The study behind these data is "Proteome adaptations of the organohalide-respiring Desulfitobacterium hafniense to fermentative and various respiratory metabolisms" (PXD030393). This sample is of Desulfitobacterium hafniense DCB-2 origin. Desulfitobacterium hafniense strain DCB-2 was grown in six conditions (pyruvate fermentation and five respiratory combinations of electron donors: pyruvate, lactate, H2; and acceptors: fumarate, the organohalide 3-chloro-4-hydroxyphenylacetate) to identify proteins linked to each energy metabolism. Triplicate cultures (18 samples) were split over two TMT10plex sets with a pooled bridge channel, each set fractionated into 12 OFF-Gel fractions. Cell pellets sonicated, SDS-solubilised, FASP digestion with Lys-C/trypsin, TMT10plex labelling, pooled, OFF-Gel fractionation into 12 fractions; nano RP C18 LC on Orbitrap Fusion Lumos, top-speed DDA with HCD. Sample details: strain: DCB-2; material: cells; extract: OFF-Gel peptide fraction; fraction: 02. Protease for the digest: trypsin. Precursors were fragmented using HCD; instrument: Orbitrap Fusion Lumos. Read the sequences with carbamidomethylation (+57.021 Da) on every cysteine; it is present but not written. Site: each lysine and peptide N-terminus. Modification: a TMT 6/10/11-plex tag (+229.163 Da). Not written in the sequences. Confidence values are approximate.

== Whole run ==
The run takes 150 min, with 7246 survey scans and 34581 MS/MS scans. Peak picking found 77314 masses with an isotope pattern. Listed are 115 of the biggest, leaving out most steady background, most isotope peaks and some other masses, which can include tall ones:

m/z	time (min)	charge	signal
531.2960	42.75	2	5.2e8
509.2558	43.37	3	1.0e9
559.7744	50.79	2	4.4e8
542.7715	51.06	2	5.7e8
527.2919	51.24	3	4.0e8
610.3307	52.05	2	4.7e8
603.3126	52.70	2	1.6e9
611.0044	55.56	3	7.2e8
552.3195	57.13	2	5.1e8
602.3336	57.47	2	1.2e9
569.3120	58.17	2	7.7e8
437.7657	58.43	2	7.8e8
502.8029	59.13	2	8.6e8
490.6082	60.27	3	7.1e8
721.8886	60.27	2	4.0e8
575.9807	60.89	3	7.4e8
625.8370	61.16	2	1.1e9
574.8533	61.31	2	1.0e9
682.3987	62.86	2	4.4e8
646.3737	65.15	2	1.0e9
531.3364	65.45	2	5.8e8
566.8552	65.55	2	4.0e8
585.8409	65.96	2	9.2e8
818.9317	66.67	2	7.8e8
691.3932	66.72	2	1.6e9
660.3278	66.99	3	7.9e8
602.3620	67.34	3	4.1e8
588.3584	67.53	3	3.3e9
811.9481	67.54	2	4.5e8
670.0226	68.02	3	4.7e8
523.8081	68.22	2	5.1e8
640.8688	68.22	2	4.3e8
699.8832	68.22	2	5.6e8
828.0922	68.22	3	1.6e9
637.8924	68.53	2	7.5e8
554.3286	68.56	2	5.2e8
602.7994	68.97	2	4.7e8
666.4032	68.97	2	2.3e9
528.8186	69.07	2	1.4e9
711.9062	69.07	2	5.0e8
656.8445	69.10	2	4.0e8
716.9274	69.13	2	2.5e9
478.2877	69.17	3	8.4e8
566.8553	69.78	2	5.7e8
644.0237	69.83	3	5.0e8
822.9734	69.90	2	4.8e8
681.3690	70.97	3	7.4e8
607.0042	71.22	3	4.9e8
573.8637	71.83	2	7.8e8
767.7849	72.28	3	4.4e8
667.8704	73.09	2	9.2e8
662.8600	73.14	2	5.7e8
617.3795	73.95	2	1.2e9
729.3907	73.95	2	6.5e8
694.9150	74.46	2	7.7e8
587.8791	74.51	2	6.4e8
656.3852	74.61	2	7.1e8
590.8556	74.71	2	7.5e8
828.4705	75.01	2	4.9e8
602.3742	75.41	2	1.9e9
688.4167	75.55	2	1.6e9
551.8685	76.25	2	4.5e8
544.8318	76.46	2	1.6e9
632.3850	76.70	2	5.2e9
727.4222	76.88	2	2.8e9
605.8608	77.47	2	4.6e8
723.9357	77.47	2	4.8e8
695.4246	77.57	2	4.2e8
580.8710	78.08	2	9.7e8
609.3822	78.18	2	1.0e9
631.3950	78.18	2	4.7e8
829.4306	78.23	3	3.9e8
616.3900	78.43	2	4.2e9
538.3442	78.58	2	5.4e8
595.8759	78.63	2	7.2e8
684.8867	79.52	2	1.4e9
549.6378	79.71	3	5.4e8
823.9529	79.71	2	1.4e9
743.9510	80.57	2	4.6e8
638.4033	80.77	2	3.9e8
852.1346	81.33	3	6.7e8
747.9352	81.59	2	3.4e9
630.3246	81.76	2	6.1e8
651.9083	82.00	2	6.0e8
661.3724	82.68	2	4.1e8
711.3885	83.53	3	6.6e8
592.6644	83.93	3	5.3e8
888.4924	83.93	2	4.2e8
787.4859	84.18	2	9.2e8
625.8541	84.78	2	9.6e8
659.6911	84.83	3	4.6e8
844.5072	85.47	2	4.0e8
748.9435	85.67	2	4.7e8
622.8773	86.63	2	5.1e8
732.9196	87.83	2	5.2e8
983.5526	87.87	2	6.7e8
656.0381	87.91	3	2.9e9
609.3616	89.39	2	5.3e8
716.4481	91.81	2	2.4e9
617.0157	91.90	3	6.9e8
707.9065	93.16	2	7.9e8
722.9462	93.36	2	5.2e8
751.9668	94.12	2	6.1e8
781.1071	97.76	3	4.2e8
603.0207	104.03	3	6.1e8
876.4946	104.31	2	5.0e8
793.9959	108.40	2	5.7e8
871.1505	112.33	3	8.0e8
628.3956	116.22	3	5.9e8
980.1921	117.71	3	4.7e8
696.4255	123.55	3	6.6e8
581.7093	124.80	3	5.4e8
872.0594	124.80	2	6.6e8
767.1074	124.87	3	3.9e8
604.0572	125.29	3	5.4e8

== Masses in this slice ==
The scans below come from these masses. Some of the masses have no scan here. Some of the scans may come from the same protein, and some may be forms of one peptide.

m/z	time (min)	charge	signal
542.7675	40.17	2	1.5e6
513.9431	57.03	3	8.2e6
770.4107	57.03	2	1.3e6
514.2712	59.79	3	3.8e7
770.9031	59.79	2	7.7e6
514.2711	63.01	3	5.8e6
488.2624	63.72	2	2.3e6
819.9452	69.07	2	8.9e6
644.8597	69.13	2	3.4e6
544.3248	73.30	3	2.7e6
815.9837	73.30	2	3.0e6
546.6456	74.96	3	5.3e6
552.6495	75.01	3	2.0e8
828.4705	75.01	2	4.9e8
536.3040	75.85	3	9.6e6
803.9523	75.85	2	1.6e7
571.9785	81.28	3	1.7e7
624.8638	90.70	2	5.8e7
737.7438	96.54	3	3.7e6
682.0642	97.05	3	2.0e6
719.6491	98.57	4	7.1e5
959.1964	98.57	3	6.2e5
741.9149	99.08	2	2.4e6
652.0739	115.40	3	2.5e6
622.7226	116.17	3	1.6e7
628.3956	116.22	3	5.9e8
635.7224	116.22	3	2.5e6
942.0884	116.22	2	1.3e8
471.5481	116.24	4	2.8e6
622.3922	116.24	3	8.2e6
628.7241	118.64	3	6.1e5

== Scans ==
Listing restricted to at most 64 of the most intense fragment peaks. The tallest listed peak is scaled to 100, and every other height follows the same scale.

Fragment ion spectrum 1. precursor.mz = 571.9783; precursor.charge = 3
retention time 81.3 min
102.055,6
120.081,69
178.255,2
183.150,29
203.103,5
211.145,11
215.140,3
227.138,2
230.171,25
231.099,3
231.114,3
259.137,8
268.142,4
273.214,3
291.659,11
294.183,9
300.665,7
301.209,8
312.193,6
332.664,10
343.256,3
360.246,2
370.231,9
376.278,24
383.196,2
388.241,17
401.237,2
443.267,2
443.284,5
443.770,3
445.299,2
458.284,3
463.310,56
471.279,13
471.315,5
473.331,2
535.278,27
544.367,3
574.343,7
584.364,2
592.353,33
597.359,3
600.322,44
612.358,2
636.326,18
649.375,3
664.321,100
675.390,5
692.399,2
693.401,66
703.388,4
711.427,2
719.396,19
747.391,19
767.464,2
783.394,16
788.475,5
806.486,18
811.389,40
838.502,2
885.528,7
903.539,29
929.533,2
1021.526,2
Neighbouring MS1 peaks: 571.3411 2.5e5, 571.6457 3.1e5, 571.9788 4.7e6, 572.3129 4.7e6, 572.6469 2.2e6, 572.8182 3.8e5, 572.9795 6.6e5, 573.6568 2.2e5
Possible peptides:
1. ASM[+15.9949]EFPLTQ[+0.9840]SK [99%]
Protein: Urocanate reductase (Dhaf_4309, B8FUP4)
Assignments: 664.321 b4, 120.081 imm(F), 693.401 y4, 463.310 y2, 600.322 b4-CH4SO, 811.389 b5, 592.353 y3, 903.539 y6, 183.150 int. PL-CO, 535.278 b3, 230.171 whole tag, 376.278 y1, 747.391 b5-CH4SO, 636.326 a4, 806.486 y5, 388.241 b2, 783.394 a5, 471.279 b3-CH4SO, 211.145 int. PL, 370.231 b2-H2O, 294.183 int. PLT-H2O, 301.209 b1, 885.528 y6-H2O, 574.343 y3-H2O, 102.055 imm(E), 312.193 int. PLT, 675.390 y4-H2O, 203.103 int. TQ[+0.9840]-CO, 788.475 y5-H2O, 231.099 int. TQ[+0.9840], 273.214 a1, 215.140 int. LT, 443.267 y6-H2O^2, 360.246 a2, 1021.526 b7, 445.299 y2-H2O

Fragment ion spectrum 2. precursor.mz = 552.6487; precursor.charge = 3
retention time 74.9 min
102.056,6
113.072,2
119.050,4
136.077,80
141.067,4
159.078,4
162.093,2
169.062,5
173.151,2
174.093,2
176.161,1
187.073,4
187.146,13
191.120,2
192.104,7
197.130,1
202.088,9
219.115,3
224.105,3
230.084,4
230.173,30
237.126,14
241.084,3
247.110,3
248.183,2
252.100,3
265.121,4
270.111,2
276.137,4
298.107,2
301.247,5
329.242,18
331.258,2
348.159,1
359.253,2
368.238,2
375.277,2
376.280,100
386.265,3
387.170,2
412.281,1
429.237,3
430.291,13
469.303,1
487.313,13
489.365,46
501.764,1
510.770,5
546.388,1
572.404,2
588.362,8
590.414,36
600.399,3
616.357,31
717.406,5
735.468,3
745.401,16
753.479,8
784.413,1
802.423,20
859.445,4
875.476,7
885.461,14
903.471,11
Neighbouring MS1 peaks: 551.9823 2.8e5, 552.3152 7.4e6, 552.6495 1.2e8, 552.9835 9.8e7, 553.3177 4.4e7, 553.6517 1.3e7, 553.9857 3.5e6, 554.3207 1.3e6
Possible peptides:
1. VTGEEGTYTIK [99%]
Protein: Urocanate reductase (Dhaf_4309, B8FUP4)
Assignments: 376.280 y1, 136.077 imm(Y), 489.365 y2, 590.414 y3, 616.357 b4, 230.173 whole tag, 802.423 b6, 329.242 b1, 745.401 b5, 885.461 b7-H2O, 237.126 int. TY-CO, 487.313 b3, 430.291 b2, 903.471 b7, 588.362 a4, 753.479 y4, 875.476 a7, 102.056 imm(E), 169.062 int. GE-H2O, 301.247 a1, 717.406 a5, 187.073 int. GE, 159.078 int. TG, 265.121 int. TY, 141.067 int. TG-H2O, 735.468 y4-H2O, 247.110 int. TY-H2O, 368.238 y4-H2O^2, 359.253 y1-NH3, 572.404 y3-H2O, 412.281 b2-H2O, 469.303 b3-H2O, 784.413 b6-H2O

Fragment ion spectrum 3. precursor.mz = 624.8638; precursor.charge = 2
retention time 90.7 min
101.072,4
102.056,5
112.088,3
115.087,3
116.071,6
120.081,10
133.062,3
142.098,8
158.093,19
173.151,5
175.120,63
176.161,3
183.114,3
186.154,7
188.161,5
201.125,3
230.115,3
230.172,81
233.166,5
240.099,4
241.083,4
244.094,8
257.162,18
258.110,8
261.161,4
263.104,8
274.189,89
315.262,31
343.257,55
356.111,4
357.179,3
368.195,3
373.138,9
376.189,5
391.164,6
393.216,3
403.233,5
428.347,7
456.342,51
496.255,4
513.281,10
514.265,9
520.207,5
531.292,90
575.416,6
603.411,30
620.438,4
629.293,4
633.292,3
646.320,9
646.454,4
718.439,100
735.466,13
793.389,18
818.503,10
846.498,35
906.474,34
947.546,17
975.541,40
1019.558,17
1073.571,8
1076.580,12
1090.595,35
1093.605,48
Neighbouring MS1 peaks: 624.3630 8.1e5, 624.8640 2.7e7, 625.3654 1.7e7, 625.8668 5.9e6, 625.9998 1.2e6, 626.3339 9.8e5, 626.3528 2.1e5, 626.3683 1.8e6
Possible peptides:
1. LLFDQEVR [99%]
Protein: Urocanate reductase (Dhaf_4309, B8FUP4)
Assignments: 718.439 b4, 531.292 y4, 274.189 y2, 230.172 whole tag, 175.120 y1, 343.257 b1, 456.342 b2, 975.541 b6, 846.498 b5, 906.474 y7, 315.262 a1, 603.411 b3, 158.093 y1-NH3, 793.389 y6, 257.162 y2-NH3, 947.546 a6, 513.281 y4-H2O, 120.081 imm(F), 818.503 a5, 646.320 y5, 514.265 y4-NH3, 373.138 int. DQE, 258.110 int. QE, 244.094 int. DQ, 263.104 int. FD, 428.347 a2, 575.416 a3, 391.164 int. FDQ, 520.207 int. FDQE, 376.189 int. LFD, 102.056 imm(E), 233.166 int. LF-CO, 403.233 y3, 629.293 y5-NH3, 261.161 int. LF, 240.099 int. QE-H2O, 101.072 imm(Q), 112.088 imm(R-NH3), 357.179 int. QEV, 230.115 int. QE-CO

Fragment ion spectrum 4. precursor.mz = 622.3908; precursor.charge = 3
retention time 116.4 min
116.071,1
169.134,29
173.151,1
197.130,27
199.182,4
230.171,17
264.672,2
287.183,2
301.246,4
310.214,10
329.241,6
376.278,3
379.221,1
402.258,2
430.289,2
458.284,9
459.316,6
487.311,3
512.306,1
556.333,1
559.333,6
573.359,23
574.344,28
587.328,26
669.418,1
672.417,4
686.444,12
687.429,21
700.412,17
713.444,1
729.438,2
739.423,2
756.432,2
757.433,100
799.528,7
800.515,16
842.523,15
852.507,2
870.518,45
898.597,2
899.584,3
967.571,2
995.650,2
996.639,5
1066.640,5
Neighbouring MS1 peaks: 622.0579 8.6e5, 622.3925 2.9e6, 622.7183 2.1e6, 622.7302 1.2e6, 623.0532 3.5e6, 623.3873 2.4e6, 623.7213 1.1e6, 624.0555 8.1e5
Possible peptides:
1. VEELGIPVLLNT[-18.0106]K [90%]
Protein: Urocanate reductase (Dhaf_4309, B8FUP4)
Assignments: 757.433 b5, 870.518 b6, 169.134 int. PV-CO, 197.130 int. PV, 587.328 b3, 573.359 y3, 230.171 whole tag, 700.412 b4, 842.523 a6, 686.444 y4, 310.214 int. IPV, 458.284 b2, 799.528 y5, 559.333 a3, 329.241 b1, 459.316 y2, 1066.640 b8, 672.417 a4, 301.246 a1, 376.278 y1, 995.650 y7, 287.183 y3^2, 729.438 a5, 852.507 b6-H2O, 739.423 b5-H2O, 430.289 a2, 967.571 b7, 898.597 y6, 556.333 y3-NH3, 669.418 y4-NH3

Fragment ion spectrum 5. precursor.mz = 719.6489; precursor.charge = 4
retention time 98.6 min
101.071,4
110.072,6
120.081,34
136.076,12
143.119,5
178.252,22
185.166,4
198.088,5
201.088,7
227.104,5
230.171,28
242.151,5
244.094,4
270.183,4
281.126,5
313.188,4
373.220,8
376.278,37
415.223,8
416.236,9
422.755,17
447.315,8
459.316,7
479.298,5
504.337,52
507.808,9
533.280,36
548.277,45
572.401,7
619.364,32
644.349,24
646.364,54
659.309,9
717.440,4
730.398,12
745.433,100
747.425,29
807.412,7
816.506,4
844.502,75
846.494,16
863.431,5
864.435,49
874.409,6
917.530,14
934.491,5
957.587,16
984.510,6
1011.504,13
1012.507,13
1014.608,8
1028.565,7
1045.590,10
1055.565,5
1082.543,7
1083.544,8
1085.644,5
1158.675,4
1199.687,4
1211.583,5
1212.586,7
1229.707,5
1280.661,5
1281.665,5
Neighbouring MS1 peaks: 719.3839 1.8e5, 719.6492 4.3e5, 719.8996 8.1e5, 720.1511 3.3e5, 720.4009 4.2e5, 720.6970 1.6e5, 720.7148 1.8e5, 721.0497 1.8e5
Possible peptides:
1. STDIVVIGAGGAGM[+15.9949]TAAIQAVQDGAK [99%]
Protein: Urocanate reductase (Dhaf_4309, B8FUP4)
Assignments: 745.433 b5, 844.502 b6, 646.364 b4, 504.337 y3, 376.278 y1, 533.280 b3, 619.364 y4, 747.425 y5, 230.171 whole tag, 846.494 y6, 957.587 b7, 917.530 y7, 730.398 y5-NH3, 1045.590 y8, 447.315 y2, 1014.608 b8, 1028.565 y8-NH3, 242.151 int. IQ, 1085.644 b9, 1229.707 y10, 244.094 int. QD, 1158.675 y9, 270.183 int. VIG, 816.506 a6, 101.071 imm(Q), 313.188 int. AIQ, 1199.687 b11, 717.440 a5

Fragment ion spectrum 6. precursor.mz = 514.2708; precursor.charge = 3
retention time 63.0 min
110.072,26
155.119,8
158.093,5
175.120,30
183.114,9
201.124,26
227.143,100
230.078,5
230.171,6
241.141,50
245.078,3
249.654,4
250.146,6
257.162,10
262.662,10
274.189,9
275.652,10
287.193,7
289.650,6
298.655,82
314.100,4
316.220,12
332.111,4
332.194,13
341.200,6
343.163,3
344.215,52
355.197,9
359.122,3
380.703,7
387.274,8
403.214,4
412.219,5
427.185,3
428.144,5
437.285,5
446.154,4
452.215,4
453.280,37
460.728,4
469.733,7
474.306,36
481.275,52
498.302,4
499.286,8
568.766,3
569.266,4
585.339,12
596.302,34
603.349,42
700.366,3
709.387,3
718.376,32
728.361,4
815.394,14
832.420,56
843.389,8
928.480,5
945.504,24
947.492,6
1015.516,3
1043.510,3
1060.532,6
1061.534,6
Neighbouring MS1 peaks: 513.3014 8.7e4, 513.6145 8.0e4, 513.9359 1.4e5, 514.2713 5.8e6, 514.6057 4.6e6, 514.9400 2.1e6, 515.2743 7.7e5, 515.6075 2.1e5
Possible peptides:
1. GGHN[+0.9840]LNDESLVR [99%]
Protein: Urocanate reductase (Dhaf_4309, B8FUP4)
Assignments: 298.655 b4^2, 832.420 y7, 481.275 b3, 344.215 b2, 241.141 b3^2, 603.349 y5, 453.280 a3, 474.306 y4, 596.302 b4, 718.376 y6, 175.120 y1, 201.124 int. SL, 110.072 imm(H), 945.504 y8, 815.394 y7-NH3, 585.339 y5-H2O, 316.220 a2, 257.162 y2-NH3, 355.197 b5^2, 274.189 y2, 183.114 int. SL-H2O, 387.274 y3, 469.733 b7^2, 287.193 b1, 289.650 b4-H2O^2, 230.171 whole tag, 1061.534 y9 M+1, 1060.532 y9, 928.480 y8-NH3, 230.078 int. ND, 412.219 b6^2, 158.093 y1-NH3, 332.111 int. DES, 446.154 int. NDES, 569.266 b9-H2O^2 M+1, 314.100 int. DES-H2O, 403.214 b6-H2O^2, 460.728 b7-H2O^2, 1043.510 y9-NH3, 709.387 b5, 359.122 int. NDE, 343.163 int. N[+0.9840]LN, 568.766 b9-H2O^2, 245.078 int. DE, 700.366 y6-H2O

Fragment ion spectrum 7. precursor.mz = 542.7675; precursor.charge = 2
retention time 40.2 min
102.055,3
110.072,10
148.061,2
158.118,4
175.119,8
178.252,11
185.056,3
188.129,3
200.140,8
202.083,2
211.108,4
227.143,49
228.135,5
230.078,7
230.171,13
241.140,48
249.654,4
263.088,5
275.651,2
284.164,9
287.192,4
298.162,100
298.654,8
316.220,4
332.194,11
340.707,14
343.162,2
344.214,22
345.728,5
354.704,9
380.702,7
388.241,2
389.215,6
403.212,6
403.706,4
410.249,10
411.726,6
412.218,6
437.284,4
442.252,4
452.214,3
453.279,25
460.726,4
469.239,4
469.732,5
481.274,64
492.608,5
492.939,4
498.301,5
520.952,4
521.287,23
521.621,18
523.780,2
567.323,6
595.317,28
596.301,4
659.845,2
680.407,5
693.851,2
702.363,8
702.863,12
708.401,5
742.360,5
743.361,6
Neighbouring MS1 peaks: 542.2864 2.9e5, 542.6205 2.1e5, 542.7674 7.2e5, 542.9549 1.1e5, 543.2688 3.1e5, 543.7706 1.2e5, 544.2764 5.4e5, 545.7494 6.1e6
Compared with scan 6, this peptide measures about 456.27 Da lighter. Recurring here: scan 6's b1, b2 and b3.
Possible peptides:
1. GGHNLNDE [99%]
Protein: Urocanate reductase (Dhaf_4309, B8FUP4)
Assignments: 298.162 b4^2, 481.274 b3, 595.317 b4, 453.279 a3, 344.214 b2, 230.171 whole tag, 110.072 imm(H), 354.704 b5^2, 200.140 int. NL-CO, 230.078 int. ND, 567.323 a4, 403.212 b6-NH3^2, 411.726 b6^2, 708.401 b5, 680.407 a5, 228.135 int. NL, 263.088 y2, 469.239 b7^2, 287.192 b1, 460.726 b7-NH3^2, 316.220 a2, 102.055 imm(E), 148.061 y1, 202.083 int. ND-CO, 343.162 int. LND

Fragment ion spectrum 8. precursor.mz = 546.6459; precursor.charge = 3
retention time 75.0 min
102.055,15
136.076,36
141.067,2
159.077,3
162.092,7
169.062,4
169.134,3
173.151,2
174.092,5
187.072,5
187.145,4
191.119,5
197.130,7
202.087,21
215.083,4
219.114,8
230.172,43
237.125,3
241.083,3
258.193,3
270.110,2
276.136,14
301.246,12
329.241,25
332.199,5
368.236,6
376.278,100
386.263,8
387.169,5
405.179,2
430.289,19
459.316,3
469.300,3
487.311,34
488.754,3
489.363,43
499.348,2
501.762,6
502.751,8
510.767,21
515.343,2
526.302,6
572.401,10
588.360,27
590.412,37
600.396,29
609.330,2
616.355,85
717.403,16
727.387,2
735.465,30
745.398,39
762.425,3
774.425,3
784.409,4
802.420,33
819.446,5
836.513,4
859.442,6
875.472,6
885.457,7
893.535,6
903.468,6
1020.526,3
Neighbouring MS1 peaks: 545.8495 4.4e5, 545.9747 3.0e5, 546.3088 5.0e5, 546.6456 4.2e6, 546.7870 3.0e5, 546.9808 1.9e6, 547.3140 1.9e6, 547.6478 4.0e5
Compared with scan 2, the neutral mass is about 18.01 Da lighter. Recurring here: scan 2's b2, b3, b4, b5, b6, b7, y1 and y2. Moved by the same mass: that scan's y3 to 572.401, y4 to 735.465.
Possible peptides:
1. VTGEEGTYT[-18.0106]IK [60%]
2. another sequence or form [40%]
Protein: Urocanate reductase (Dhaf_4309, B8FUP4), if the peptide is right
Assignments: 376.278 y1, 616.355 b4, 489.363 y2, 230.172 whole tag, 745.398 b5, 136.076 imm(Y), 487.311 b3, 802.420 b6, 735.465 y4, 588.360 a4, 329.241 b1, 430.289 b2, 717.403 a5, 102.055 imm(E), 301.246 a1, 572.401 y3, 885.457 b7-H2O, 197.130 int. T[-18.0106]I, 903.468 b7, 368.236 y4^2, 893.535 y6, 875.472 a7, 187.072 int. GE, 836.513 y5, 784.409 b6-H2O, 169.062 int. GE-H2O, 169.134 int. T[-18.0106]I-CO, 159.077 int. TG, 774.425 a6, 469.300 b3-H2O, 459.316 a3, 141.067 int. TG-H2O, 727.387 b5-H2O, 405.179 int. GTYT[-18.0106]

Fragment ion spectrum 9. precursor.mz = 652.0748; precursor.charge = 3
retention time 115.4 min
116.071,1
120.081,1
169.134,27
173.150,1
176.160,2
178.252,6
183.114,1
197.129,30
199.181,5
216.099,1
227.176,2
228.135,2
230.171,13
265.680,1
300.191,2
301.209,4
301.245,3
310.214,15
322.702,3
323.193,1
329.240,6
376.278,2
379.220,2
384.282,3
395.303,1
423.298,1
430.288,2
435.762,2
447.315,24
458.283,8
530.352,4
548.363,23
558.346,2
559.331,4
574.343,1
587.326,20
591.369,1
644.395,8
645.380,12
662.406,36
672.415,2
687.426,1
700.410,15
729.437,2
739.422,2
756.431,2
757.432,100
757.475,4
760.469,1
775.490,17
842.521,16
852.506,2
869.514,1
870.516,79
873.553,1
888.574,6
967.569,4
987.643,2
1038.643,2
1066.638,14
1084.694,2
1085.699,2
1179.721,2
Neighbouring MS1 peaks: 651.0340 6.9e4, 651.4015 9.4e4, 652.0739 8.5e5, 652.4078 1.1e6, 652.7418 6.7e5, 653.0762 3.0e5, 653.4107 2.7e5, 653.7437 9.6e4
Compared with scan 4, this peptide measures about 89.05 Da heavier. Recurring here: scan 4's b1, b2, b3, b4, b5, b6, b7 and b8. Moved by the same mass: that scan's y2 to 548.363 (y3 here), y3 to 662.406 (y4 here), y4 to 775.490 (y5 here), y5 to 888.574 (y6 here), y6 to 987.643 (y7 here).
Possible peptides:
1. VEELGIPVLLNTKA [99%]
Protein: Urocanate reductase (Dhaf_4309, B8FUP4)
Assignments: 757.432 b5, 870.516 b6, 662.406 y4, 197.129 int. PV, 169.134 int. PV-CO, 447.315 y2, 548.363 y3, 587.326 b3, 775.490 y5, 842.521 a6, 700.410 b4, 310.214 int. IPV, 1066.638 b8, 230.171 whole tag, 645.380 y4-NH3, 644.395 y4-H2O, 458.283 b2, 888.574 y6, 329.240 b1, 199.181 int. LL-CO, 967.569 b7, 559.331 a3, 530.352 y3-H2O, 757.475 y5-H2O, 322.702 y4-H2O^2, 301.245 a1, 852.506 b6-H2O, 227.176 int. LL, 1179.721 b9, 1038.643 a8, 672.415 a4, 739.422 b5-H2O, 1085.699 y8 M+1, 729.437 a5, 1084.694 y8, 430.288 a2, 987.643 y7, 228.135 int. LN, 216.099 int. NT, 423.298 int. IPVL, 323.193 y4-NH3^2, 265.680 y3-H2O^2

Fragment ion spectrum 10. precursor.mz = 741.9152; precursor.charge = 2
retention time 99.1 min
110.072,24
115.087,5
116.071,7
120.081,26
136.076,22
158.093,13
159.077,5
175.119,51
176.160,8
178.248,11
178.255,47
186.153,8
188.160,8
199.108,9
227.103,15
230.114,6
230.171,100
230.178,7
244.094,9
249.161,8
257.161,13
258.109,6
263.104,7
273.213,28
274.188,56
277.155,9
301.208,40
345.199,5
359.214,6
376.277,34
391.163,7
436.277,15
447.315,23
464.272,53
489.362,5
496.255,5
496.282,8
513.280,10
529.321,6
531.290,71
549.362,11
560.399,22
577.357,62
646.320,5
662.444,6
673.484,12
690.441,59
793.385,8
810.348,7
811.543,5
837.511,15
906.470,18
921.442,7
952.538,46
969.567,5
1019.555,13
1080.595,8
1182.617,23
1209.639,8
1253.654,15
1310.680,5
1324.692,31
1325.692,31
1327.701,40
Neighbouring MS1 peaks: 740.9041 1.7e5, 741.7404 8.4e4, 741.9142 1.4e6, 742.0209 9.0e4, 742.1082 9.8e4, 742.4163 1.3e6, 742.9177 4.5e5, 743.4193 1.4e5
Relative to scan 3, this peptide measures about 234.10 Da heavier. Shared peaks include that scan's y1, y2, y4, y5, y6 and y7. Moved by the same mass: that scan's b1 to 577.357 (b3 here), b2 to 690.441 (b4 here), b3 to 837.511 (b5 here), b4 to 952.538 (b6 here), b5 to 1080.595 (b7 here).
Possible peptides:
1. AYLLFDQEVR [99%]
Protein: Urocanate reductase (Dhaf_4309, B8FUP4)
Assignments: 230.171 whole tag, 531.290 y4, 577.357 b3, 690.441 b4, 274.188 y2, 464.272 b2, 175.119 y1, 952.538 b6, 301.208 b1, 273.213 a1, 120.081 imm(F), 1182.617 y9, 136.076 imm(Y), 906.470 y7, 436.277 a2, 837.511 b5, 1019.555 y8, 257.161 y2-NH3, 158.093 y1-NH3, 549.362 a3, 513.280 y4-H2O, 244.094 int. DQ, 277.155 int. YL, 1209.639 b8, 1080.595 b7, 793.385 y6, 249.161 int. YL-CO, 391.163 int. FDQ, 263.104 int. FD, 230.114 int. QE-CO, 662.444 a4, 258.109 int. QE, 646.320 y5

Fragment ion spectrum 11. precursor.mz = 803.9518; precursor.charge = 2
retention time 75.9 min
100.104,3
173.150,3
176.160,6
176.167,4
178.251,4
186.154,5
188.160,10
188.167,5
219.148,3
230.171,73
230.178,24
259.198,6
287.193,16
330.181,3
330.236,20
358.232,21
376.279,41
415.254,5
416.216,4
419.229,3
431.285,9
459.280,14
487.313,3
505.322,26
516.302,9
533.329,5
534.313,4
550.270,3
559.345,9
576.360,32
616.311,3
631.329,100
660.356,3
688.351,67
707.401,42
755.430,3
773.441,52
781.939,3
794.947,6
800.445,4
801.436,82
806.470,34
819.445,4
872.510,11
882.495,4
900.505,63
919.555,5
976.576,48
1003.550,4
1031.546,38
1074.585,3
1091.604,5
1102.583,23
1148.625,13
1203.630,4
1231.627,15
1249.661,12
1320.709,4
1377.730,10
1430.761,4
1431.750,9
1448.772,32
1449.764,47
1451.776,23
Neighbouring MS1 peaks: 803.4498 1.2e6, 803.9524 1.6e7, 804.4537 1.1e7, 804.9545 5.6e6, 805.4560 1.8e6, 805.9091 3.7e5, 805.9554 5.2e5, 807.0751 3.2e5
Possible peptides:
1. GATGDGIVMAEK [99%]
Protein: Urocanate reductase (Dhaf_4309, B8FUP4)
Assignments: 631.329 b5, 801.436 b7, 230.171 whole tag, 688.351 b6, 900.505 b8, 773.441 a7, 976.576 y7, 707.401 y4, 376.279 y1, 1031.546 b9, 806.470 y5, 576.360 y3, 505.322 y2, 1102.583 b10, 358.232 b2, 330.236 a2, 287.193 b1, 1231.627 b11, 459.280 b3, 1148.625 y9, 872.510 a8, 431.285 a3, 516.302 b4, 259.198 a1, 794.947 precursor-H2O^2, 1091.604 y8, 919.555 y6, 1003.550 a9, 1320.709 y11, 882.495 b8-H2O, 1203.630 a11, 1074.585 y8-NH3, 660.356 a6, 487.313 y2-H2O

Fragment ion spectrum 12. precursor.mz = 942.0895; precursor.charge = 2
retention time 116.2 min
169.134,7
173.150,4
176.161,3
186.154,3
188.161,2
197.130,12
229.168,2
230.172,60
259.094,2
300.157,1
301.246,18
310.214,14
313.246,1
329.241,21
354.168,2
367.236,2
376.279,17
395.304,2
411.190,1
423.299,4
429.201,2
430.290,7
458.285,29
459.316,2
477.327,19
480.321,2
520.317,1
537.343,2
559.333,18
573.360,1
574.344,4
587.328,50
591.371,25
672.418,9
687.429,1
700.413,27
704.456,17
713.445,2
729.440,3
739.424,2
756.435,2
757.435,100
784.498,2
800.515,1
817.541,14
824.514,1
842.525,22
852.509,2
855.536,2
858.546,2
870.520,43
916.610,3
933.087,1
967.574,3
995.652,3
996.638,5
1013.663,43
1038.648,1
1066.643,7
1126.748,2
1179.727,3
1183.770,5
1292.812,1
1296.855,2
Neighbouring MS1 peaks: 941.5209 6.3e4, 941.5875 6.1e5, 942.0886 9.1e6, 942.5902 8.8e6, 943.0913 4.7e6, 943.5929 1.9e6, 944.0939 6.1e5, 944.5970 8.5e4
Relative to scan 4, the neutral mass is about 18.01 Da heavier. Shared peaks include scan 4's b2, b3, b4, b5, b6, b7, b8 and y1. Moved by the same mass: scan 4's y2 to 477.327, y3 to 591.371, y4 to 704.456, y5 to 817.541, y6 to 916.610.
Possible peptides:
1. VEELGIPVLLNTK [99%]
Protein: Urocanate reductase (Dhaf_4309, B8FUP4)
Assignments: 757.435 b5, 230.172 whole tag, 587.328 b3, 1013.663 y7, 870.520 b6, 458.285 b2, 700.413 b4, 591.371 y3, 842.525 a6, 329.241 b1, 477.327 y2, 559.333 a3, 301.246 a1, 704.456 y4, 376.279 y1, 817.541 y5, 310.214 int. IPV, 197.130 int. PV, 672.418 a4, 430.290 a2, 169.134 int. PV-CO, 1066.643 b8, 1183.770 y9, 996.638 y7-NH3, 423.299 int. IPVL, 574.344 y3-NH3, 967.574 b7, 1179.727 b9, 916.610 y6, 729.440 a5, 995.652 y7-H2O, 1296.855 y10, 537.343 int. PVLLN, 429.201 int. EELG, 367.236 int. GIPV, 459.316 y2-H2O, 739.424 b5-H2O, 1126.748 y8, 852.509 b6-H2O, 259.094 int. EE, 573.360 y3-H2O, 800.515 y5-NH3, 1292.812 b10, 1038.648 a8, 300.157 int. ELG, 687.429 y4-NH3, 933.087 precursor-H2O^2

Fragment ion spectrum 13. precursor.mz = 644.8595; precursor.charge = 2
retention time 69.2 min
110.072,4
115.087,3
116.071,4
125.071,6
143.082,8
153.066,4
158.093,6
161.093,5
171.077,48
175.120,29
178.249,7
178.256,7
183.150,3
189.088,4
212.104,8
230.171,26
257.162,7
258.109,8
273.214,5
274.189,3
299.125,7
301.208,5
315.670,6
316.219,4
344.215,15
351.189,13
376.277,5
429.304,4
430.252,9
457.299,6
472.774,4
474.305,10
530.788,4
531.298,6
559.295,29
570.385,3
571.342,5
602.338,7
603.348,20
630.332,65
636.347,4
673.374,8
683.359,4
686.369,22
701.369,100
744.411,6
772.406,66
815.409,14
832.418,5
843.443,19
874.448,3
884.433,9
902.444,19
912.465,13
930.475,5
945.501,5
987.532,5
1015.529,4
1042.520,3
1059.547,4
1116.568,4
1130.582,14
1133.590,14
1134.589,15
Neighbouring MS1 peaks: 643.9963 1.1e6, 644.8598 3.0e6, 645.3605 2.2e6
Against scan 6, this peptide measures about 252.09 Da lighter. Shared peaks include scan 6's y1, y2, y4, y5, y7 and y8. Moved by the same mass: that scan's b4 to 344.215 (b1 here), b5 to 457.299 (b2 here).
Possible peptides:
1. NLNDESLVR [99%]
Protein: Urocanate reductase (Dhaf_4309, B8FUP4)
Assignments: 175.120 y1, 230.171 whole tag, 686.369 b4, 603.348 y5, 902.444 b6, 344.215 b1, 815.409 b5, 474.305 y4, 884.433 b6-H2O, 257.162 y2-NH3, 158.093 y1-NH3, 457.299 b2, 945.501 y8, 987.532 a7, 571.342 b3, 832.418 y7, 1015.529 b7, 429.304 a2, 316.219 a1, 636.347 precursor-NH3^2, 274.189 y2, 874.448 a6

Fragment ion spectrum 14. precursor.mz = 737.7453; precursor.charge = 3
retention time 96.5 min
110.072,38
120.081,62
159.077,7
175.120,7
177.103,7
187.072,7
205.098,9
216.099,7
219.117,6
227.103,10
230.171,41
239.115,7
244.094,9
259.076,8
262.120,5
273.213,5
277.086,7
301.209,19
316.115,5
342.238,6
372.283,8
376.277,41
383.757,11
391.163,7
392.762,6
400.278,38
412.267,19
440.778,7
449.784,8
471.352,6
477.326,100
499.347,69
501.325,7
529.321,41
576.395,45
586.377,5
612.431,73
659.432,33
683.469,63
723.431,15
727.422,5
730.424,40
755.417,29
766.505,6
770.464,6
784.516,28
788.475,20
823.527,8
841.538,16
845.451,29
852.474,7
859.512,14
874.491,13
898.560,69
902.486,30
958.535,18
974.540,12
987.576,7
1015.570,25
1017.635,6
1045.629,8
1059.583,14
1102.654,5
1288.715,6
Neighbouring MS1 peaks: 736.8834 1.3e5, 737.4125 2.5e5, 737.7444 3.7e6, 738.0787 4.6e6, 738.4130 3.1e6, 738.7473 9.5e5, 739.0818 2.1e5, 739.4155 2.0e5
Possible peptides:
1. AVVLATGGFGAN[+0.9840]AEM[+15.9949]VTK [95%]
Protein: Urocanate reductase (Dhaf_4309, B8FUP4)
Assignments: 477.326 y2, 612.431 b4, 499.347 b3, 898.560 b8, 683.469 b5, 120.081 imm(F), 576.395 y3, 230.171 whole tag, 376.277 y1, 400.278 b2, 659.432 y4-CH4SO, 784.516 b6, 788.475 y5-CH4SO, 301.209 b1, 841.538 b7, 723.431 y4, 859.512 y6-CH4SO, 974.540 y7-CH4SO, 244.094 int. GAN[+0.9840], 205.098 int. GF, 823.527 b7-H2O, 1045.629 b9, 259.076 int. EM[+15.9949]-H2O, 372.283 a2, 216.099 int. TGG, 277.086 int. EM[+15.9949], 852.474 y5, 177.103 int. GF-CO, 159.077 int. TG, 391.163 int. FGAN[+0.9840], 187.072 int. AN[+0.9840], 766.505 b6-H2O, 1288.715 b12, 1017.635 a9, 471.352 a3, 273.213 a1, 262.120 int. GGF, 1102.654 b10, 316.115 int. N[+0.9840]AE

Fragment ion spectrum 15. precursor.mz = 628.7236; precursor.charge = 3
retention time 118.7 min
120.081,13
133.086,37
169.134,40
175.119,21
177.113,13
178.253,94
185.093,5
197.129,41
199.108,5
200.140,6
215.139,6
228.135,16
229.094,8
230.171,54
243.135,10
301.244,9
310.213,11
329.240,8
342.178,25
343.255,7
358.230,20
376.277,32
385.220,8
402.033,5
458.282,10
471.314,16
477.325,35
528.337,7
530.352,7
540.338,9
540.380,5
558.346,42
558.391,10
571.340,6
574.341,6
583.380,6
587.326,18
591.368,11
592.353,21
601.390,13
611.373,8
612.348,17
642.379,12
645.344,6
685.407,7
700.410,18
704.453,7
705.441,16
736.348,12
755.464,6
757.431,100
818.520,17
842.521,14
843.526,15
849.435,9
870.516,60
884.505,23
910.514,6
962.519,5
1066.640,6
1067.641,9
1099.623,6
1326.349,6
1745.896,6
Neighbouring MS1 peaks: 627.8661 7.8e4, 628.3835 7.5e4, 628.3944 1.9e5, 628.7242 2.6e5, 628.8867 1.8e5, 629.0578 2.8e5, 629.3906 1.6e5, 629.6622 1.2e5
Against scan 12, the neutral mass is about 0.98 Da heavier. Recurring here: scan 12's b2, b3, b4, b5, b6, b8, y1 and y2. Shifted by that mass: that scan's y3 to 592.353, y4 to 705.441, y5 to 818.520.
Possible peptides:
1. VEELGIPVLLN[+0.9840]TK [98%]
Protein: Urocanate reductase (Dhaf_4309, B8FUP4)
Assignments: 757.431 b5, 870.516 b6, 230.171 whole tag, 477.325 y2, 376.277 y1, 592.353 y3, 587.326 b3, 700.410 b4, 818.520 y5, 705.441 y4, 843.526 a6 M+1, 842.521 a6, 310.213 int. IPV, 458.282 b2, 301.244 a1, 329.240 b1, 574.341 y3-H2O, 1066.640 b8

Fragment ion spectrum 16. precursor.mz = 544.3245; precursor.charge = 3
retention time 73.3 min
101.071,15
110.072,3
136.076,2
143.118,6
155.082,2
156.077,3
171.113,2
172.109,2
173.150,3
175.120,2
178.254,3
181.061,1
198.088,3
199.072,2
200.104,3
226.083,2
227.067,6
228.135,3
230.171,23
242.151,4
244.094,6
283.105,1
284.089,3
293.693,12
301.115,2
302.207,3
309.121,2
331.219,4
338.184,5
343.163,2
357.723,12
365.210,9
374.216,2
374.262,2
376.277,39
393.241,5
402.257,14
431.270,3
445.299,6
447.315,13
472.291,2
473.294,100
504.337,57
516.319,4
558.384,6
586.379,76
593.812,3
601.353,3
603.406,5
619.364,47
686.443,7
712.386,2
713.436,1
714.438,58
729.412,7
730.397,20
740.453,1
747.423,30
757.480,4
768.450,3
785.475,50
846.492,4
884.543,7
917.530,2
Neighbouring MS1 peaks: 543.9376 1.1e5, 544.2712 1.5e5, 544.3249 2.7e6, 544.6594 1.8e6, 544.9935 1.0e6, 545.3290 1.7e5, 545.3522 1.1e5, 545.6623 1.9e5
Against scan 5, this peptide measures about 1244.61 Da lighter. Recurring here: that scan's y1, y2, y3, y4, y5, y6 and y7.
Possible peptides:
1. TAAIQAVQDGAK [99%]
Protein: Urocanate reductase (Dhaf_4309, B8FUP4)
Assignments: 473.294 b3, 586.379 b4, 714.438 b5, 504.337 y3, 785.475 b6, 619.364 y4, 376.277 y1, 747.423 y5, 230.171 whole tag, 730.397 y5-NH3, 101.071 imm(Q), 402.257 b2, 447.315 y2, 365.210 y5-H2O^2, 729.412 y5-H2O, 686.443 a5, 884.543 b7, 558.384 a4, 445.299 a3, 143.118 int. AV-CO, 244.094 int. QD, 242.151 int. IQ, 846.492 y6, 331.219 b1, 757.480 a6, 228.135 int. VQ, 601.353 y4-H2O, 768.450 b6-NH3, 200.104 int. QA, 917.530 y7, 374.262 a2, 171.113 int. AV, 172.109 int. QA-CO, 343.163 int. VQD, 301.115 int. QDG, 374.216 y5^2

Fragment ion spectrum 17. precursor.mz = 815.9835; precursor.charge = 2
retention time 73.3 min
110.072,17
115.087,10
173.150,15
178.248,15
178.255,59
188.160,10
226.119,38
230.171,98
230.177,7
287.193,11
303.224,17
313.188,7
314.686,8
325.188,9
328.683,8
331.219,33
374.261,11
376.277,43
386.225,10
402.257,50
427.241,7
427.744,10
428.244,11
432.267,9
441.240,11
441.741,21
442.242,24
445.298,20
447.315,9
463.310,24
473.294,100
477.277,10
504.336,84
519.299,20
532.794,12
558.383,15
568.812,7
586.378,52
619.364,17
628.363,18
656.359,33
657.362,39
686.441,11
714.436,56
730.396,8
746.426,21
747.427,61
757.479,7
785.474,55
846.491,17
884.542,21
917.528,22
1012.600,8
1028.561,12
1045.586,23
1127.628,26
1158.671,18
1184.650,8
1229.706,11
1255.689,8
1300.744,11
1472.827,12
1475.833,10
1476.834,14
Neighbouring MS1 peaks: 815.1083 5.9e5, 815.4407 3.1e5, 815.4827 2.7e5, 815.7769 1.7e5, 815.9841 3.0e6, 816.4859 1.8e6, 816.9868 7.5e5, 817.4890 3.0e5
The same neutral mass as scan 16, at another charge and at about the same time. Shared peaks include scan 16's b7, y1, y2, y3, y4, y5, y6 and y7.
Possible peptides:
1. TAAIQAVQDGAK [99%]
Protein: Urocanate reductase (Dhaf_4309, B8FUP4)
Assignments: 473.294 b3, 230.171 whole tag, 504.336 y3, 747.427 y5, 714.436 b5, 785.474 b6, 586.378 b4, 402.257 b2, 376.277 y1, 331.219 b1, 1127.628 b9, 1045.586 y8, 917.528 y7, 884.542 b7, 445.298 a3, 1158.671 y9, 619.364 y4, 846.491 y6, 303.224 a1, 558.383 a4, 1028.561 y8-NH3, 686.441 a5, 1229.706 y10, 1300.744 y11, 374.261 a2, 447.315 y2, 730.396 y5-NH3, 1012.600 b8, 1184.650 b10, 1255.689 b11, 313.188 int. AIQ, 757.479 a6

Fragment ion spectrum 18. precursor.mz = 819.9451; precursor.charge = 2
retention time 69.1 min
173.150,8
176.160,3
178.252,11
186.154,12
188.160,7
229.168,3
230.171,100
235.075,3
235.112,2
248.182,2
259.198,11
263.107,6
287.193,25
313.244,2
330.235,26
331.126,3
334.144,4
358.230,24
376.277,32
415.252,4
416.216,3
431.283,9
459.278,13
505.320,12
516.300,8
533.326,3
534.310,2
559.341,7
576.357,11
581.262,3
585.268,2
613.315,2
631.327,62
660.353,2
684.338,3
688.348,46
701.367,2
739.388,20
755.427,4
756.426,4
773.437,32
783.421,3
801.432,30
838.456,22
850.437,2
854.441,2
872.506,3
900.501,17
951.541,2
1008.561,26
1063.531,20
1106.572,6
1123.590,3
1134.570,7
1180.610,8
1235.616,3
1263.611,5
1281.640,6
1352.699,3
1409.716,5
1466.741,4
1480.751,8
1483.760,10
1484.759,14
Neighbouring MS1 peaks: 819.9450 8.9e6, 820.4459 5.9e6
Against scan 11, this peptide measures about 31.99 Da heavier. Recurring here: that scan's b4, b5, b6, b7, b8, y1, y2 and y3. Shifted by that mass: scan 11's b9 to 1063.531, b10 to 1134.570, b11 to 1263.611, y4 to 739.388, y5 to 838.456.
Possible peptides:
1. GATGDGIVM[+31.9898]AEK [90%]
Protein: Urocanate reductase (Dhaf_4309, B8FUP4)
Assignments: 230.171 whole tag, 631.327 b5, 688.348 b6, 376.277 y1, 773.437 a7, 801.432 b7, 330.235 a2, 1008.561 y7, 287.193 b1, 358.230 b2, 838.456 y5, 739.388 y4, 1063.531 b9, 900.501 b8, 459.278 b3, 505.320 y2, 576.357 y3, 259.198 a1, 431.283 a3, 1180.610 y9, 516.300 b4, 1134.570 b10, 263.107 int. VM[+31.9898], 1106.572 y8-NH3, 1263.611 b11, 334.144 int. VM[+31.9898]A, 872.506 a8, 1123.590 y8, 235.075 int. M[+31.9898]A, 1235.616 a11, 331.126 int. TGDG, 783.421 b7-H2O, 1352.699 y11, 613.315 b5-H2O, 951.541 y6, 660.353 a6, 235.112 int. VM[+31.9898]-CO

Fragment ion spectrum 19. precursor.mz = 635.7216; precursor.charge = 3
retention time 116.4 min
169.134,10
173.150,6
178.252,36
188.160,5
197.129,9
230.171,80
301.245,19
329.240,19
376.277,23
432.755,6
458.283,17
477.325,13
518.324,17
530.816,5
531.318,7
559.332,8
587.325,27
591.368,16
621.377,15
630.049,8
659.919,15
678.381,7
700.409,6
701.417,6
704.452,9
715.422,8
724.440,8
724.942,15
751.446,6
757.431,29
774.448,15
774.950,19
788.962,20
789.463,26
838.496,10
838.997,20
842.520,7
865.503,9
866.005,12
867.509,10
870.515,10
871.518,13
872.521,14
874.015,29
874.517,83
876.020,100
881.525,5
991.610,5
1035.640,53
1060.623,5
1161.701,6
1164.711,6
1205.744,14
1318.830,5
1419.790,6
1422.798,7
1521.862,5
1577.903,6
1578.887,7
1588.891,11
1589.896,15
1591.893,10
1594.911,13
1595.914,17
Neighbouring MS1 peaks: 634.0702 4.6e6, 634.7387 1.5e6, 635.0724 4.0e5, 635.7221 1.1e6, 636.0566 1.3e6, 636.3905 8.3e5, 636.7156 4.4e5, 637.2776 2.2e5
Possible peptides: not identified

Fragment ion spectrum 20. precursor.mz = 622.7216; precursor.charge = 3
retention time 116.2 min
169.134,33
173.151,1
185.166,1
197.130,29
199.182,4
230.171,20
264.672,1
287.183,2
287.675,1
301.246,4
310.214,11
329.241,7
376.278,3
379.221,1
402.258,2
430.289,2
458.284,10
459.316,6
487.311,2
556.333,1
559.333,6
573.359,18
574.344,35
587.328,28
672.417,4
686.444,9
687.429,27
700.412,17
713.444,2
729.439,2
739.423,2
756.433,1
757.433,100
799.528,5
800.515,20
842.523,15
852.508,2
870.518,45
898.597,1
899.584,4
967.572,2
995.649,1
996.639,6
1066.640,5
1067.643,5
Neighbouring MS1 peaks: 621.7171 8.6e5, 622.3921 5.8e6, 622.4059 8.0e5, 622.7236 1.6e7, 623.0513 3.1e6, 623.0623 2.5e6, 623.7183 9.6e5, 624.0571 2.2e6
Relative to scan 12, the neutral mass is about 17.02 Da lighter. The peaks in common include scan 12's b2, b3, b4, b5, b6, b7, b8 and y1. Moved by the same mass: that scan's y3 to 574.344, y4 to 687.429, y5 to 800.515, y6 to 899.584, y7 to 996.639.
Possible peptides:
1. VEELGIPVLLN[-17.0265]TK [75%]
2. another sequence or form [25%]
Protein: Urocanate reductase (Dhaf_4309, B8FUP4), if the peptide is right
Assignments: 757.433 b5, 870.518 b6, 574.344 y3, 169.134 int. PV-CO, 197.130 int. PV, 587.328 b3, 687.429 y4, 800.515 y5, 230.171 whole tag, 700.412 b4, 842.523 a6, 310.214 int. IPV, 458.284 b2, 329.241 b1, 996.639 y7, 559.333 a3, 459.316 y2-H2O, 1067.643 b8 M+1, 1066.640 b8, 899.584 y6, 672.417 a4, 301.246 a1, 376.278 y1, 430.289 a2, 739.423 b5-H2O, 729.439 a5, 852.508 b6-H2O, 967.572 b7, 287.675 y3^2, 556.333 y3-H2O

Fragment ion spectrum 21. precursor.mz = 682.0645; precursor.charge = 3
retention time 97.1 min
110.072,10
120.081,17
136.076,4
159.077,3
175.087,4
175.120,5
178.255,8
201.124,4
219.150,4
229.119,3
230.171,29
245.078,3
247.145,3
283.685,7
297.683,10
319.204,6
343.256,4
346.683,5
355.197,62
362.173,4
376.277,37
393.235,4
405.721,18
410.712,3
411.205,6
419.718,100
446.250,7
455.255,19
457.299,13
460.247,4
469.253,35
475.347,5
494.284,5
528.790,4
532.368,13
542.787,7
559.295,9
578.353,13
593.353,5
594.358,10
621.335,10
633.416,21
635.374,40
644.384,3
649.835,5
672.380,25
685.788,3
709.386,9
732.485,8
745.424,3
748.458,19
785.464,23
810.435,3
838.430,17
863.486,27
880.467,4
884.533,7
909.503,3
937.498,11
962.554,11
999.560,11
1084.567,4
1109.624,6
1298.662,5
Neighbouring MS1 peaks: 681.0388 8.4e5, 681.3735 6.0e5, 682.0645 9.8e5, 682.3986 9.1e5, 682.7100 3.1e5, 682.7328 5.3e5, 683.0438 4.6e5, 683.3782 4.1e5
Possible peptides:
1. AEEILVDANGAVTGVK [99%]
Protein: Urocanate reductase (Dhaf_4309, B8FUP4)
Assignments: 376.277 y1, 230.171 whole tag, 863.486 y15-H2O^2, 672.380 b4, 785.464 b5, 633.416 y4, 532.368 y3, 999.560 b7, 559.295 b3, 732.485 y5, 884.533 b6, 475.347 y2, 644.384 a4

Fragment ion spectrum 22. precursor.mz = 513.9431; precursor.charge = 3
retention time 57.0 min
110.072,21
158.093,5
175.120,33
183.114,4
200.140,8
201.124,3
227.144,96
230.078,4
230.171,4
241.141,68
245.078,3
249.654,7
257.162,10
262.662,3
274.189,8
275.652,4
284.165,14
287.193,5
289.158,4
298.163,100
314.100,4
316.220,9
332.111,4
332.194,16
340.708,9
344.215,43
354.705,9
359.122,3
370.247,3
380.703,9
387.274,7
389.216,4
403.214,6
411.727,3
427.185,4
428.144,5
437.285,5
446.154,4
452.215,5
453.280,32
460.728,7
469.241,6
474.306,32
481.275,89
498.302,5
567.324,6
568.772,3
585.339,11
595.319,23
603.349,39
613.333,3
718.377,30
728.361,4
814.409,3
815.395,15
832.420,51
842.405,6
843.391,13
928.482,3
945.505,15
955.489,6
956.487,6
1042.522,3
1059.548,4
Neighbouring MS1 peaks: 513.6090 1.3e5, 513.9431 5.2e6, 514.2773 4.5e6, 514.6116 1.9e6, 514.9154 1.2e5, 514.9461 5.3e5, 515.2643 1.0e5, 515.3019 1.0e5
Against scan 6, the neutral mass is about 0.98 Da lighter. Recurring here: scan 6's y1, y2, y3, y4, y5, y6, y7 and y8. Moved by the same mass, divided by the ion's charge: that scan's b4 to 595.319, b4^2 to 298.163, b5^2 to 354.705, b6^2 to 411.727, b7^2 to 469.241.
Possible peptides:
1. GGHNLNDESLVR [99%]
Protein: Urocanate reductase (Dhaf_4309, B8FUP4)
Assignments: 298.163 b4^2, 481.275 b3, 241.141 b3^2, 832.420 y7, 344.215 b2, 603.349 y5, 175.120 y1, 453.280 a3, 474.306 y4, 718.377 y6, 595.319 b4, 110.072 imm(H), 815.395 y7-NH3, 945.505 y8, 585.339 y5-H2O, 257.162 y2-NH3, 316.220 a2, 354.705 b5^2, 274.189 y2, 387.274 y3, 460.728 b7-NH3^2, 403.214 b6-NH3^2, 567.324 a4, 469.241 b7^2, 158.093 y1-NH3, 287.193 b1, 230.171 whole tag, 314.100 int. DES-H2O, 332.111 int. DES, 230.078 int. ND, 1059.548 y9, 183.114 int. SL-H2O, 289.158 b4-H2O^2, 446.154 int. NDES, 814.409 y7-H2O, 370.247 y3-NH3, 201.124 int. SL, 928.482 y8-NH3, 411.727 b6^2, 1042.522 y9-NH3, 245.078 int. DE, 359.122 int. NDE

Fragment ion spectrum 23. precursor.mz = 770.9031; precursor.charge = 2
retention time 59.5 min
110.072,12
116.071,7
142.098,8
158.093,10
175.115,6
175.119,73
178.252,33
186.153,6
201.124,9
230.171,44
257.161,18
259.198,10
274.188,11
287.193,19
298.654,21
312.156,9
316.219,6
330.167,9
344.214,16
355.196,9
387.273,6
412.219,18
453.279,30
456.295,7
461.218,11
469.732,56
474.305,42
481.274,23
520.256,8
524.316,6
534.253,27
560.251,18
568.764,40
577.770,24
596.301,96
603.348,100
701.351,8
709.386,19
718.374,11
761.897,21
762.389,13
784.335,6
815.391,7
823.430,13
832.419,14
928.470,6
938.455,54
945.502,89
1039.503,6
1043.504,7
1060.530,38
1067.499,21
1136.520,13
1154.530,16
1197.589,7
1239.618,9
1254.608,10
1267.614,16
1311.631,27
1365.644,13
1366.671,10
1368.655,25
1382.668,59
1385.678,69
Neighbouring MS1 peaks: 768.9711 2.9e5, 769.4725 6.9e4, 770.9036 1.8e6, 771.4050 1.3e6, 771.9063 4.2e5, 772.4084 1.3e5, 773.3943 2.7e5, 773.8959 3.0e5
Same neutral mass as scan 6, at another charge, but 4 min earlier. Recurring here: scan 6's y2, y3, y4, y5, y6, y7, y8 and y9.
Possible peptides:
1. GGHN[+0.9840]LNDESLVR [99%]
Protein: Urocanate reductase (Dhaf_4309, B8FUP4)
Assignments: 603.348 y5, 596.301 b4, 945.502 y8, 175.119 y1, 469.732 b7^2, 938.455 b7, 230.171 whole tag, 474.305 y4, 568.764 b9-H2O^2, 1060.530 y9, 453.279 a3, 534.253 b8^2, 577.770 b9^2, 481.274 b3, 1067.499 b8, 761.897 precursor-H2O^2, 287.193 b1, 709.386 b5, 257.161 y2-NH3, 412.219 b6^2, 344.214 b2, 1154.530 b9, 1267.614 b10, 832.419 y7, 823.430 b6, 1136.520 b9-H2O, 762.389 precursor-NH3^2, 110.072 imm(H), 274.188 y2, 718.374 y6, 461.218 b7-NH3^2, 1254.608 y11, 259.198 a1, 158.093 y1-NH3, 201.124 int. SL, 312.156 int. ESL-H2O, 330.167 int. ESL, 1239.618 a10, 701.351 y6-NH3, 1043.504 y9-NH3, 815.391 y7-NH3, 1197.589 y10, 456.295 y4-H2O, 316.219 a2, 387.273 y3, 1039.503 a8, 928.470 y8-NH3

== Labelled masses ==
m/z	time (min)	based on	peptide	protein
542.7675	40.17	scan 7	GGHNLNDE	Urocanate reductase (B8FUP4)
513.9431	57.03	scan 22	GGHNLNDESLVR	Urocanate reductase (B8FUP4)
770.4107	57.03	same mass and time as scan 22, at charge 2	GGHNLNDESLVR	Urocanate reductase (B8FUP4)
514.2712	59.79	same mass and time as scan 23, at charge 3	GGHN[+0.9840]LNDESLVR	Urocanate reductase (B8FUP4)
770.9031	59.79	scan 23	GGHN[+0.9840]LNDESLVR	Urocanate reductase (B8FUP4)
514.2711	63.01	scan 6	GGHN[+0.9840]LNDESLVR	Urocanate reductase (B8FUP4)
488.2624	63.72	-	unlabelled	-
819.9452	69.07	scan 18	GATGDGIVM[+31.9898]AEK	Urocanate reductase (B8FUP4)
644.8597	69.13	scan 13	NLNDESLVR	Urocanate reductase (B8FUP4)
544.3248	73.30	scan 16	TAAIQAVQDGAK	Urocanate reductase (B8FUP4)
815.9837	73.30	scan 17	TAAIQAVQDGAK	Urocanate reductase (B8FUP4)
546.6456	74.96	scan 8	VTGEEGTYT[-18.0106]IK (uncertain)	Urocanate reductase (B8FUP4), if the peptide is right
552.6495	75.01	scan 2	VTGEEGTYTIK	Urocanate reductase (B8FUP4)
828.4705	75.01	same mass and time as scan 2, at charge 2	VTGEEGTYTIK	Urocanate reductase (B8FUP4)
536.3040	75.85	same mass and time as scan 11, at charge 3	GATGDGIVMAEK	Urocanate reductase (B8FUP4)
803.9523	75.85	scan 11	GATGDGIVMAEK	Urocanate reductase (B8FUP4)
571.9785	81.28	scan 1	ASM[+15.9949]EFPLTQ[+0.9840]SK	Urocanate reductase (B8FUP4)
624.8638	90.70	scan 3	LLFDQEVR	Urocanate reductase (B8FUP4)
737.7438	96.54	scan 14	AVVLATGGFGAN[+0.9840]AEM[+15.9949]VTK	Urocanate reductase (B8FUP4)
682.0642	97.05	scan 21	AEEILVDANGAVTGVK	Urocanate reductase (B8FUP4)
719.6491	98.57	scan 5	STDIVVIGAGGAGM[+15.9949]TAAIQAVQDGAK	Urocanate reductase (B8FUP4)
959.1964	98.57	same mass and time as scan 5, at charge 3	STDIVVIGAGGAGM[+15.9949]TAAIQAVQDGAK	Urocanate reductase (B8FUP4)
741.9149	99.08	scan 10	AYLLFDQEVR	Urocanate reductase (B8FUP4)
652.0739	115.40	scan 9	VEELGIPVLLNTKA	Urocanate reductase (B8FUP4)
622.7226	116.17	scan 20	VEELGIPVLLN[-17.0265]TK (uncertain)	Urocanate reductase (B8FUP4), if the peptide is right
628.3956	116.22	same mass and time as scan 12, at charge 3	VEELGIPVLLNTK	Urocanate reductase (B8FUP4)
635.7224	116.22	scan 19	unlabelled	-
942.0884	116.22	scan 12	VEELGIPVLLNTK	Urocanate reductase (B8FUP4)
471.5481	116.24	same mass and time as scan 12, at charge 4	VEELGIPVLLNTK	Urocanate reductase (B8FUP4)
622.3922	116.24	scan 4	VEELGIPVLLNT[-18.0106]K	Urocanate reductase (B8FUP4)
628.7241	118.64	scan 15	VEELGIPVLLN[+0.9840]TK	Urocanate reductase (B8FUP4)

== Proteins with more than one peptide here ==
- Scans 1, 2, 3, 4, 5, 6, 7, 9, 10, 11, 12, 13, 14, 15, 16, 17, 18, 21, 22 and 23: 14 peptides of Urocanate reductase (Dhaf_4309, B8FUP4). These scans cover residues 42-67, 116-127, 182-221, 224-241, 256-267, 333-342 and 399-409 of its 598 residues. Scans 8 and 20 may belong here too.